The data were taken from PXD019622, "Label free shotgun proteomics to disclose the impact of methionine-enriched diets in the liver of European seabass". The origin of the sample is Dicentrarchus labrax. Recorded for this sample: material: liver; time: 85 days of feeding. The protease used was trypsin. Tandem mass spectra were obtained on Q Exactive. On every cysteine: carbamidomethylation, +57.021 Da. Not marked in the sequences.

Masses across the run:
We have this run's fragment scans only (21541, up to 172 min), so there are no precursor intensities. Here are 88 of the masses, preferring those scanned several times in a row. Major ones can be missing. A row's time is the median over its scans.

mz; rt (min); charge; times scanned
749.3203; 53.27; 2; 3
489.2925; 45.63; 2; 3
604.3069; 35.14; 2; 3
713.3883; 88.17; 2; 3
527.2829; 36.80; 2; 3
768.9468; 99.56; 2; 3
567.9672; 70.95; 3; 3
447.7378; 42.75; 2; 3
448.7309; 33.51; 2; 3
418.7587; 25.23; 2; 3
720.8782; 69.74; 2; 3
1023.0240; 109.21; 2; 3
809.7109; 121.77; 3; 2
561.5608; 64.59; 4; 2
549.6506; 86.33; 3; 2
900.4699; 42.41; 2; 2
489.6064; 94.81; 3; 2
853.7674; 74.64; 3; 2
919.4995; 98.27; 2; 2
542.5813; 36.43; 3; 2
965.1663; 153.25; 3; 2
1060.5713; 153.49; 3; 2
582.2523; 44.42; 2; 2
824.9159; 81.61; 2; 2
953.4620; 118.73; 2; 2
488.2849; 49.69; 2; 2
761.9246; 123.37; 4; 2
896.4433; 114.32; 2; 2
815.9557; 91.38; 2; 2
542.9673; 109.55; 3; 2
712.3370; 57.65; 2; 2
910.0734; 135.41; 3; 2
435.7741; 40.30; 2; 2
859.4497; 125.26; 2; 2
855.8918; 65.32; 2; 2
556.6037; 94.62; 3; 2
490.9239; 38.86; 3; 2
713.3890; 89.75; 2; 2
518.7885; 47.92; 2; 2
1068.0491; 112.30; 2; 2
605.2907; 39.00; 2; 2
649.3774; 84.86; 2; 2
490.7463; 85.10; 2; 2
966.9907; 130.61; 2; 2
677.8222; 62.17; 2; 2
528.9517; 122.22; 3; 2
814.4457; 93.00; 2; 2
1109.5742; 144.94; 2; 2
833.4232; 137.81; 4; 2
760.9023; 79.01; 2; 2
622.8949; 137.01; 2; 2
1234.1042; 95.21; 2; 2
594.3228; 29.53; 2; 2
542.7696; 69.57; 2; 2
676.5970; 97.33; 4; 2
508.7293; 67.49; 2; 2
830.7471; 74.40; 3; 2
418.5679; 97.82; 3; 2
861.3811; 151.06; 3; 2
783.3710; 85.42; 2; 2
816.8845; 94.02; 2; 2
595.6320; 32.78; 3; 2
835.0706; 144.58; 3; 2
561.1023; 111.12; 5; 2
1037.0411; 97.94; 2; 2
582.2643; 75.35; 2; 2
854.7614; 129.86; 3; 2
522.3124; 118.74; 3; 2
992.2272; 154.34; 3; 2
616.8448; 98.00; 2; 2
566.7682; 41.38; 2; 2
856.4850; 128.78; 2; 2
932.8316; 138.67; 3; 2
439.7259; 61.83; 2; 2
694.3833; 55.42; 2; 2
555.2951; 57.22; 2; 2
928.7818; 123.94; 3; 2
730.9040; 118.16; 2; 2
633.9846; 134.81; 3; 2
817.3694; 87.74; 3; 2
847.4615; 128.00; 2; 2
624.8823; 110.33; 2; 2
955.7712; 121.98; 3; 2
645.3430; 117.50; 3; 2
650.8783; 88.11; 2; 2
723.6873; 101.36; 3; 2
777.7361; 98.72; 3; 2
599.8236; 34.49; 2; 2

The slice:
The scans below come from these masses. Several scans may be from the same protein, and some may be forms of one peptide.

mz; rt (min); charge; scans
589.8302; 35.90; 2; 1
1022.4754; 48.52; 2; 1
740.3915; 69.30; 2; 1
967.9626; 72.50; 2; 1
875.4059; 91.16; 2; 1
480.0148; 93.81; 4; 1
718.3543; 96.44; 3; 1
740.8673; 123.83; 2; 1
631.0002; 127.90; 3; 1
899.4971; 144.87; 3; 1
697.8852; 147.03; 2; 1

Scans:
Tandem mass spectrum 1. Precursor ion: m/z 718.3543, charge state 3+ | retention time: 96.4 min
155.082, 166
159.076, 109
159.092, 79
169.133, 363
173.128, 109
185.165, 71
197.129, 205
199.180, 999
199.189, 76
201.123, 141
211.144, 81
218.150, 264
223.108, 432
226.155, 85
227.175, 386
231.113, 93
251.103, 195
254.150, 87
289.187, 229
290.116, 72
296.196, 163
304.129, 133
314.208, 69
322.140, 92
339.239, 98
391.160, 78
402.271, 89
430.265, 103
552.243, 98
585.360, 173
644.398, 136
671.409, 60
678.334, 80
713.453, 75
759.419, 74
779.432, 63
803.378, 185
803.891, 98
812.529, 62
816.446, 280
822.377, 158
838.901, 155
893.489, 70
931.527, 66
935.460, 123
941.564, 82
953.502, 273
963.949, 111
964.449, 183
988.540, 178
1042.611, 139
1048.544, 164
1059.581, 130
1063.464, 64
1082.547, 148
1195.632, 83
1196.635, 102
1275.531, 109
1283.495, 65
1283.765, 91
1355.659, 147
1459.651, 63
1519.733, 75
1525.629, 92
Proposed sequence: LLSYASYCLEHGDLELAAK
Confidence: very strong
Alternative assignments: none found
Protein: MICOS complex subunit MIC60 (immt, A0A8C4DWH4)
Interpreted peaks: [(159.076, "internal AS"), (199.180, "a2"), (201.123, "y2-NH3"), (218.150, "y2"), (223.108, "internal SY-CO"), (227.175, "b2"), (251.103, "internal SY"), (289.187, "y3"), (296.196, "b3-H2O"), (304.129, "internal SYA-H2O"), (314.208, "b3"), (322.140, "internal SYA"), (402.271, "y4"), (644.398, "y6"), (678.334, "y12++"), (759.419, "y7"), (803.378, "y14++"), (816.446, "y8"), (838.901, "y15++"), (953.502, "y9"), (963.949, "y17++"), (964.449, "y17++ 13C"), (1082.547, "y10"), (1195.632, "y11"), (1196.635, "y11 13C"), (1355.659, "y12")]
Looks chimeric with: IGPVLDSNALQTEVKPVLEK [z=3] - y5 585.360, y6 713.453, y7 812.529, y8 941.564, y9 1042.611

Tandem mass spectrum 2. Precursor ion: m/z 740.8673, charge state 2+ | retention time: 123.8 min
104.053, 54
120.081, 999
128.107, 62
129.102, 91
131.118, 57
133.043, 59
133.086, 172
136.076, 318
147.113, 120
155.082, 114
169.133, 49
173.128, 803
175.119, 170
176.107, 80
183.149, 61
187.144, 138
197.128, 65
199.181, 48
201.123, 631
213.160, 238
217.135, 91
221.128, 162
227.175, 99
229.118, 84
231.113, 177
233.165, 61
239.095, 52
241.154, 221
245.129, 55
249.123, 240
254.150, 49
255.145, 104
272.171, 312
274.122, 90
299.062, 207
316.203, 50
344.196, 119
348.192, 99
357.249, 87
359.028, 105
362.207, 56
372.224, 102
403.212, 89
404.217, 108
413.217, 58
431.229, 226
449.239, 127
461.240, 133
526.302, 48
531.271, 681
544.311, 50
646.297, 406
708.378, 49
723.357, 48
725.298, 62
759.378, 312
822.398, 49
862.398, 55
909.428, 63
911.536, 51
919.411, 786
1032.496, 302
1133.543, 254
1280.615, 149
Proposed sequence: SIFTLCLDGAMPR
Confidence: very strong
Alternative assignments: none found
Protein: Carnitine O-acetyltransferase a (A0A8C4F0H7)
Interpreted peaks: [(104.053, "immonium M"), (120.081, "immonium F"), (133.043, "immonium C(cam)"), (173.128, "a2"), (175.119, "y1"), (201.123, "b2"), (221.128, "internal FT-CO"), (229.118, "internal LD"), (231.113, "internal FT-H2O"), (249.123, "internal FT"), (255.145, "y2-NH3"), (272.171, "y2"), (274.122, "internal LC"), (344.196, "internal IFT-H2O"), (348.192, "b3"), (362.207, "internal IFT"), (403.212, "y3"), (431.229, "b4-H2O"), (449.239, "b4"), (531.271, "y5"), (544.311, "b5-H2O"), (646.297, "y6"), (759.378, "y7"), (919.411, "y8"), (1032.496, "y9"), (1133.543, "y10"), (1280.615, "y11")]

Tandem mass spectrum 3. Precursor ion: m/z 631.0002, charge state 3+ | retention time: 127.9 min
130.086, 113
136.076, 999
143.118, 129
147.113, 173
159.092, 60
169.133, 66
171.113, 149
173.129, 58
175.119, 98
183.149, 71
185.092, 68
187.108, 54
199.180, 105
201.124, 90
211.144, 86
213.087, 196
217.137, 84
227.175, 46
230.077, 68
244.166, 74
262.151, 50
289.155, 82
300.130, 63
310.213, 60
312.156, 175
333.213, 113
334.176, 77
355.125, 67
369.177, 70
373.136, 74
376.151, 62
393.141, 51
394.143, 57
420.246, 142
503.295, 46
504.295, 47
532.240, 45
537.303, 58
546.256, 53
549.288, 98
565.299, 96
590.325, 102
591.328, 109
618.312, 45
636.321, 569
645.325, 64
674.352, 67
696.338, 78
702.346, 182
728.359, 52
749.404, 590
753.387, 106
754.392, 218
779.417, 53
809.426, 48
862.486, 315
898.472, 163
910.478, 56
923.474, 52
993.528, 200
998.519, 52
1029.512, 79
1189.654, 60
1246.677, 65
Proposed sequence: VAYPDVGPVMLLSESSVK
Confidence: very strong
Alternative assignments: none found
Protein: MOSC domain-containing protein (marc1, A0A8C4NRI8)
Interpreted peaks: [(130.086, "y1-NH3"), (136.076, "immonium Y"), (143.118, "a2"), (147.113, "y1"), (171.113, "b2"), (173.129, "internal LS-CO"), (185.092, "internal PD-CO"), (187.108, "internal SV"), (199.180, "internal LL-CO"), (201.124, "internal LS"), (213.087, "internal PD"), (227.175, "internal LL"), (312.156, "internal PDV"), (333.213, "y3"), (334.176, "b3"), (369.177, "internal PDVG"), (376.151, "internal YPD"), (420.246, "y4"), (546.256, "b5"), (549.288, "y5"), (565.299, "internal PDVGPV"), (618.312, "y6-H2O"), (636.321, "y6"), (645.325, "b6"), (674.352, "a7"), (702.346, "b7"), (749.404, "y7"), (779.417, "y15++"), (862.486, "y8"), (898.472, "b9"), (993.528, "y9"), (1029.512, "b10"), (1189.654, "y11"), (1246.677, "y12")]

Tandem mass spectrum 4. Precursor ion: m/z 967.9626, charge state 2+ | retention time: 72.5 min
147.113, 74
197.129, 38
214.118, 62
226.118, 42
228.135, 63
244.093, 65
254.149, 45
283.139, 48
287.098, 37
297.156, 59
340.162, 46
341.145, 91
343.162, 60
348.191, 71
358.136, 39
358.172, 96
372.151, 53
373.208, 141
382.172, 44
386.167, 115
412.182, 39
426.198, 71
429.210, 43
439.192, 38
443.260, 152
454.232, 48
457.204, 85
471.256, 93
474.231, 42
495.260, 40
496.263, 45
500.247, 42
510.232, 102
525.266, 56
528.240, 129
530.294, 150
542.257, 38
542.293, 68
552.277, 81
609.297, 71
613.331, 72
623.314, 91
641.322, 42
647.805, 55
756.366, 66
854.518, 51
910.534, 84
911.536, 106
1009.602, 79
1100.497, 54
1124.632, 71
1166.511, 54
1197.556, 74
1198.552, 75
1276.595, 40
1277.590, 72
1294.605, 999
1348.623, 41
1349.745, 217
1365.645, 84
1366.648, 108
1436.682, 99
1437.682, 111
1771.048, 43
Proposed sequence: IGGDGVAAPPTNEFGYGGQK
Confidence: very strong
Alternative assignments: none found
Protein: Far upstream element (FUSE) binding protein 1 (A0A8C4IWY9)
Interpreted peaks: [(147.113, "y1"), (228.135, "b3"), (244.093, "internal NE"), (287.098, "internal GGDG"), (343.162, "b4"), (382.172, "b5-H2O"), (552.277, "y5"), (609.297, "y6"), (613.331, "a8"), (623.314, "b8-H2O"), (641.322, "b8"), (647.805, "y12++"), (756.366, "y7"), (1100.497, "y10"), (1197.556, "y11"), (1198.552, "y11 13C"), (1276.595, "y12-H2O"), (1277.590, "y12-NH3"), (1294.605, "y12"), (1348.623, "y13-NH3"), (1365.645, "y13"), (1366.648, "y13 13C"), (1436.682, "y14"), (1437.682, "y14 13C")]

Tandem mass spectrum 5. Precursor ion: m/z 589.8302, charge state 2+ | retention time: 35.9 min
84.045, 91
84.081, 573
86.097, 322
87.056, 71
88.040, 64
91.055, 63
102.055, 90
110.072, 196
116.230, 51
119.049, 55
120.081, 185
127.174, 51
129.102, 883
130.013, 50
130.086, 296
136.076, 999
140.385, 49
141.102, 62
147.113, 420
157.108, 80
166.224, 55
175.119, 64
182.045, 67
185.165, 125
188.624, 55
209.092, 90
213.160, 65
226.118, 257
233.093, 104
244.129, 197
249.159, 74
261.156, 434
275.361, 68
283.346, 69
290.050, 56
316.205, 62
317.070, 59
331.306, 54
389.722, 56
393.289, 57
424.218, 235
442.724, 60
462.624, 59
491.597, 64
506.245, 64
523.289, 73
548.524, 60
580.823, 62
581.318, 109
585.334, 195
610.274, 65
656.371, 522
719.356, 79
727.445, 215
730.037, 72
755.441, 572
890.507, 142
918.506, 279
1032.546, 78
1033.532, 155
Proposed sequence: RSVIEAVYNK
Confidence: very strong
Alternative assignments: none found
Protein: Protein phosphatase 1B (ppm1bb, A0A8C4IED2)
Interpreted peaks: [(84.045, "immonium E-H2O"), (84.081, "immonium K-NH3"), (86.097, "immonium L/I"), (87.056, "immonium N"), (102.055, "immonium E"), (129.102, "y1-H2O"), (130.086, "y1-NH3"), (136.076, "immonium Y"), (147.113, "y1"), (185.165, "internal VI-CO"), (213.160, "internal VI"), (244.129, "y2-NH3"), (261.156, "y2"), (424.218, "y3"), (523.289, "y4"), (580.823, "precursor-H2O++"), (581.318, "precursor-NH3++"), (585.334, "b5"), (656.371, "b6"), (727.445, "a7"), (755.441, "b7"), (890.507, "a8"), (918.506, "b8"), (1032.546, "b9")]

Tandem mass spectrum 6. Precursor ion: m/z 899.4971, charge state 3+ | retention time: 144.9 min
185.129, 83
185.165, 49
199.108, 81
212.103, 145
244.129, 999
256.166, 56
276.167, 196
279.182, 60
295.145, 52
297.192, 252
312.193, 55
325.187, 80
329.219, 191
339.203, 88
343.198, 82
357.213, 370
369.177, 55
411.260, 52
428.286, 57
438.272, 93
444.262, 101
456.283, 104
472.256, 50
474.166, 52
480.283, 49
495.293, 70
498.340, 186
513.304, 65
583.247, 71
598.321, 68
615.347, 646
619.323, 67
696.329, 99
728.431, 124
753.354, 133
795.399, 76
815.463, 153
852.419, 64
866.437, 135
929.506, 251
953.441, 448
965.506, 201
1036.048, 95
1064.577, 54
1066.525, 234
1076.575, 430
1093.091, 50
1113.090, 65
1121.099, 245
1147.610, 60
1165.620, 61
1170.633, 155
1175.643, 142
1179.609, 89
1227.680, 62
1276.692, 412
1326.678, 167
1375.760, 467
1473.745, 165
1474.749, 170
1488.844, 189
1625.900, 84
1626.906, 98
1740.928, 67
Proposed sequence: TAALVGISTAADHIVTVFNSLPLETR
Confidence: strong
Alternative assignments: none found
Protein: Palmitoyl-protein thioesterase ABHD10, mitochondrial (A0A8P4KE15)
Interpreted peaks: [(185.129, "internal AL"), (244.129, "b3"), (256.166, "internal AAL"), (276.167, "y2"), (329.219, "a4"), (339.203, "b4-H2O"), (357.213, "b4"), (411.260, "internal SLPL"), (428.286, "a5"), (438.272, "b5-H2O"), (456.283, "b5"), (495.293, "b6-H2O"), (513.304, "b6"), (598.321, "y5-NH3"), (615.347, "y5"), (728.431, "y6"), (815.463, "y7"), (929.506, "y8"), (1036.048, "y19++"), (1076.575, "y9"), (1121.099, "y21++"), (1170.633, "y22++"), (1175.643, "y10"), (1276.692, "y11"), (1375.760, "y12"), (1488.844, "y13"), (1625.900, "y14"), (1626.906, "y14 13C"), (1740.928, "y15")]

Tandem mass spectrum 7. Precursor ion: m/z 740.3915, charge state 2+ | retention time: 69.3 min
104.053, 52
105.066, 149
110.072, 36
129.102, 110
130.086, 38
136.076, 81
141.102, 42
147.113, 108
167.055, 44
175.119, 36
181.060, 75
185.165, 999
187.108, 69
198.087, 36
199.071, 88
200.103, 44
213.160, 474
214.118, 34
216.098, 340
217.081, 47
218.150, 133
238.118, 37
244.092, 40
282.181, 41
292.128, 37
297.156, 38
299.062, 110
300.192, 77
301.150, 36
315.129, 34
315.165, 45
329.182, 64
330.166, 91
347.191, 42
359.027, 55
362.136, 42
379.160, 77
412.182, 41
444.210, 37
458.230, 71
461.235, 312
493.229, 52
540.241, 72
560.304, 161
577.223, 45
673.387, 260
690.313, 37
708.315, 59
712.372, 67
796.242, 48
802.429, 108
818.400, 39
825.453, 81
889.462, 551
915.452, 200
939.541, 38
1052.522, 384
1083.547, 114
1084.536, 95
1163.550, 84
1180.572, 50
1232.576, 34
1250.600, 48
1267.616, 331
Proposed sequence: IVSQYSELVNEAK
Confidence: very strong
Alternative assignments: none found
Protein: MICOS complex subunit MIC60 (immt, A0A8C4DWH4)
Interpreted peaks: [(129.102, "y1-H2O"), (130.086, "y1-NH3"), (136.076, "immonium Y"), (147.113, "y1"), (185.165, "a2"), (187.108, "internal VS"), (198.087, "internal SQ-H2O"), (199.071, "internal SE-H2O"), (213.160, "b2"), (214.118, "internal VN"), (216.098, "internal SQ"), (217.081, "internal SE"), (218.150, "y2"), (244.092, "internal NE"), (282.181, "b3-H2O"), (292.128, "internal QY"), (297.156, "internal VSQ-H2O"), (300.192, "b3"), (315.129, "internal NEA"), (315.165, "internal VSQ"), (329.182, "y3-H2O"), (330.166, "y3-NH3"), (347.191, "y3"), (379.160, "internal SQY"), (444.210, "y4-NH3"), (461.235, "y4"), (493.229, "internal YSEL"), (560.304, "y5"), (673.387, "y6"), (802.429, "y7"), (889.462, "y8"), (1052.522, "y9"), (1163.550, "y10-NH3"), (1180.572, "y10"), (1250.600, "y11-NH3"), (1267.616, "y11")]

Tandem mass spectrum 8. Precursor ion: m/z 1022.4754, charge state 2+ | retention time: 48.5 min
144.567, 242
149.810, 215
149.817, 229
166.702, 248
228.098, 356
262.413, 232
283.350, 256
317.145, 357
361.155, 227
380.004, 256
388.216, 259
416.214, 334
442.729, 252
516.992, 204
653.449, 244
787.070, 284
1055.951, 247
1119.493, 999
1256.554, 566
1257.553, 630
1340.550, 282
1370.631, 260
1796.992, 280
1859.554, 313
Proposed sequence: SSAAVQMLHGGGSQWNSGNR
Confidence: weak
Alternative assignments: none found
Protein: Carnitine O-acetyltransferase a (A0A8C4F0H7), if the peptide is right
Interpreted peaks: [(228.098, "b3-H2O"), (317.145, "b4"), (388.216, "a5"), (416.214, "b5"), (1119.493, "y11"), (1256.554, "y12"), (1257.553, "y12 13C")]

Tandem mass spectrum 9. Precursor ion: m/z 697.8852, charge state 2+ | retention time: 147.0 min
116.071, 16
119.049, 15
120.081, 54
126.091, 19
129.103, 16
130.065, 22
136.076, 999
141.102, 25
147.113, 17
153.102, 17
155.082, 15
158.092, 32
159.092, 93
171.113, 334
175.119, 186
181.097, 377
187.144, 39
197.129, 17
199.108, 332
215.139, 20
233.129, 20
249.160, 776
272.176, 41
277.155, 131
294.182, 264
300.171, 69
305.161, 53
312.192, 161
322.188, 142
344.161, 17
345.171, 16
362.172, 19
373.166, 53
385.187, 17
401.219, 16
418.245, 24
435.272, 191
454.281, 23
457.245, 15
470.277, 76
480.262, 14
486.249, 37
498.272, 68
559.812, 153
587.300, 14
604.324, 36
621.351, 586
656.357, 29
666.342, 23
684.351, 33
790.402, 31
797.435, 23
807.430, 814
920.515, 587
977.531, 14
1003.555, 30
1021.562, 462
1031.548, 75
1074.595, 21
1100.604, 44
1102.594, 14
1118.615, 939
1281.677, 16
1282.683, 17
Proposed sequence: IYPTLWWLFR
Confidence: very strong
Alternative assignments: none found
Protein: Glucose-6-phosphate 1-dehydrogenase (A0A8C4NZR9)
Interpreted peaks: [(120.081, "immonium F"), (136.076, "immonium Y"), (158.092, "y1-NH3"), (159.092, "immonium W"), (171.113, "internal PT-CO"), (175.119, "y1"), (181.097, "internal PT-H2O"), (187.144, "internal TL-CO"), (197.129, "internal TL-H2O"), (199.108, "internal PT"), (215.139, "internal TL"), (249.160, "a2"), (272.176, "internal LW-CO"), (277.155, "b2"), (294.182, "internal PTL-H2O"), (300.171, "internal LW"), (305.161, "y2-NH3"), (312.192, "internal PTL"), (322.188, "y2"), (344.161, "internal YPT-H2O"), (345.171, "internal WW-CO"), (362.172, "internal YPT"), (373.166, "internal WW"), (401.219, "internal TLW"), (418.245, "y3-NH3"), (435.272, "y3"), (457.245, "b4-H2O"), (486.249, "internal LWW"), (498.272, "internal PTLW"), (559.812, "y8++"), (587.300, "internal TLWW"), (604.324, "y4-NH3"), (621.351, "y4"), (684.351, "internal PTLWW"), (790.402, "y5-NH3"), (797.435, "internal PTLWWL"), (807.430, "y5"), (920.515, "y6"), (1003.555, "y7-H2O"), (1021.562, "y7"), (1100.604, "y8-H2O"), (1118.615, "y8"), (1281.677, "y9"), (1282.683, "y9 13C")]

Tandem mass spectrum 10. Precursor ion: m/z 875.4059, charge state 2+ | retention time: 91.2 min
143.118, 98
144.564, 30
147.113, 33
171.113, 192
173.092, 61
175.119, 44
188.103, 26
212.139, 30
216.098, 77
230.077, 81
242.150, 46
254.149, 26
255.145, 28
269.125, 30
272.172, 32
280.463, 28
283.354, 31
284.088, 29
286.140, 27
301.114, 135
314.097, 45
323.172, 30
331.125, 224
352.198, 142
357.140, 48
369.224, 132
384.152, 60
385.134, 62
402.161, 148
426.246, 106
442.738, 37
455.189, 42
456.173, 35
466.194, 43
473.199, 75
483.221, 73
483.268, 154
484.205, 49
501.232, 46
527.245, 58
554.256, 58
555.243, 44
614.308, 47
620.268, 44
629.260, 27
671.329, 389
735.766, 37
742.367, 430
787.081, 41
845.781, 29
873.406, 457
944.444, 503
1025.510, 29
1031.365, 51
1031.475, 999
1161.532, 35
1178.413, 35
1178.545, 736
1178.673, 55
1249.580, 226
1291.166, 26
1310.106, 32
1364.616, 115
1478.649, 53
Proposed sequence: VATNDAFSAMAGMGGPPR
Confidence: very strong
Alternative assignments: none found
Protein: Far upstream element (FUSE) binding protein 1 (A0A8C4IWY9)
Interpreted peaks: [(143.118, "a2"), (171.113, "b2"), (173.092, "internal AT"), (175.119, "y1"), (188.103, "internal TN-CO"), (216.098, "internal TN"), (230.077, "internal ND"), (254.149, "b3-H2O"), (255.145, "y2-NH3"), (272.172, "y2"), (301.114, "internal NDA"), (331.125, "internal TND"), (352.198, "y3-NH3"), (369.224, "y3"), (402.161, "internal ATND"), (426.246, "y4"), (483.221, "b5-H2O"), (483.268, "y5"), (484.205, "b5-NH3"), (501.232, "b5"), (554.256, "b6-H2O"), (555.243, "b6-NH3"), (614.308, "y6"), (671.329, "y7"), (742.367, "y8"), (873.406, "y9"), (944.444, "y10"), (1031.475, "y11"), (1178.545, "y12"), (1249.580, "y13"), (1364.616, "y14"), (1478.649, "b16")]

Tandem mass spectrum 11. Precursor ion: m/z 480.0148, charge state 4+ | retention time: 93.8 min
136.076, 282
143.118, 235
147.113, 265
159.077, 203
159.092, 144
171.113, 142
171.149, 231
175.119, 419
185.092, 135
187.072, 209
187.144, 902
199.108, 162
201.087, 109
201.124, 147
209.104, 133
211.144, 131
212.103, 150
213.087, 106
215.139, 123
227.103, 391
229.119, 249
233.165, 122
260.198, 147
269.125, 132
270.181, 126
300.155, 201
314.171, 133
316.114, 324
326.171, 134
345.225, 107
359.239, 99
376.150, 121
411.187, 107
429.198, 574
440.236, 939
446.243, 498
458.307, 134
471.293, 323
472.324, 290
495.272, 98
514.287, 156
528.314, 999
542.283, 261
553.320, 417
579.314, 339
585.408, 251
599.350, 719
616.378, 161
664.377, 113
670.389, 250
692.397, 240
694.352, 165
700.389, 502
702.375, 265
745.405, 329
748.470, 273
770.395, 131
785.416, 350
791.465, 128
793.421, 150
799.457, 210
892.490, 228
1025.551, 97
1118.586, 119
Proposed sequence: VVAHSLGLDPEVFLGAHR
Confidence: very strong
Alternative assignments: none found
Protein: Fe2OG dioxygenase domain-containing protein (si:dkey-10o6.2, A0A8C4DT79)
Interpreted peaks: [(171.149, "a2"), (175.119, "y1"), (270.181, "b3"), (326.171, "internal LDP"), (440.236, "y4"), (495.272, "b10++"), (553.320, "y5"), (664.377, "b7"), (700.389, "y6"), (799.457, "y7"), (892.490, "b9"), (1025.551, "y9"), (1118.586, "b11")]
Looks chimeric with: IDAELLDAAGPNLK [z=3] - y1 147.113, b2 229.119, y2 260.198, b3 300.155, b4 429.198, y4 471.293, y5 528.314, b5 542.283, y6 599.350, y7 670.389, b7 770.395, y8 785.416

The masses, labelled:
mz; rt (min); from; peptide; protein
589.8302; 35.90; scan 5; RSVIEAVYNK; ppm1bb
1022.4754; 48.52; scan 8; SSAAVQMLHGGGSQWNSGNR (uncertain); Carnitine O-acetyltransferase a (A0A8C4F0H7), if the peptide is right
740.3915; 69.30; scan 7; IVSQYSELVNEAK; immt
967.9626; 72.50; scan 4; IGGDGVAAPPTNEFGYGGQK; Far upstream element (FUSE) binding protein 1 (A0A8C4IWY9)
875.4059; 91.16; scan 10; VATNDAFSAMAGMGGPPR; Far upstream element (FUSE) binding protein 1 (A0A8C4IWY9)
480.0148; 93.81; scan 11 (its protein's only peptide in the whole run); VVAHSLGLDPEVFLGAHR; si:dkey-10o6.2 (rests on one peptide)
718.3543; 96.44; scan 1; LLSYASYCLEHGDLELAAK; immt
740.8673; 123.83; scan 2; SIFTLCLDGAMPR; Carnitine O-acetyltransferase a (A0A8C4F0H7)
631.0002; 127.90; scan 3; VAYPDVGPVMLLSESSVK; marc1
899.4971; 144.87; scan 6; TAALVGISTAADHIVTVFNSLPLETR; Palmitoyl-protein thioesterase ABHD10, mitochondrial (A0A8P4KE15)
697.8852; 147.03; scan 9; IYPTLWWLFR; Glucose-6-phosphate 1-dehydrogenase (A0A8C4NZR9)

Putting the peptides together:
- Scans 1 and 7: 2 peptides of MICOS complex subunit MIC60 (immt, A0A8C4DWH4). These scans cover residues 371-383 and 702-720 of its 768 residues.
- Scans 4 and 10: 2 peptides of Far upstream element (FUSE) binding protein 1 (A0A8C4IWY9). These scans cover residues 36-55 and 80-97 of its 647 residues.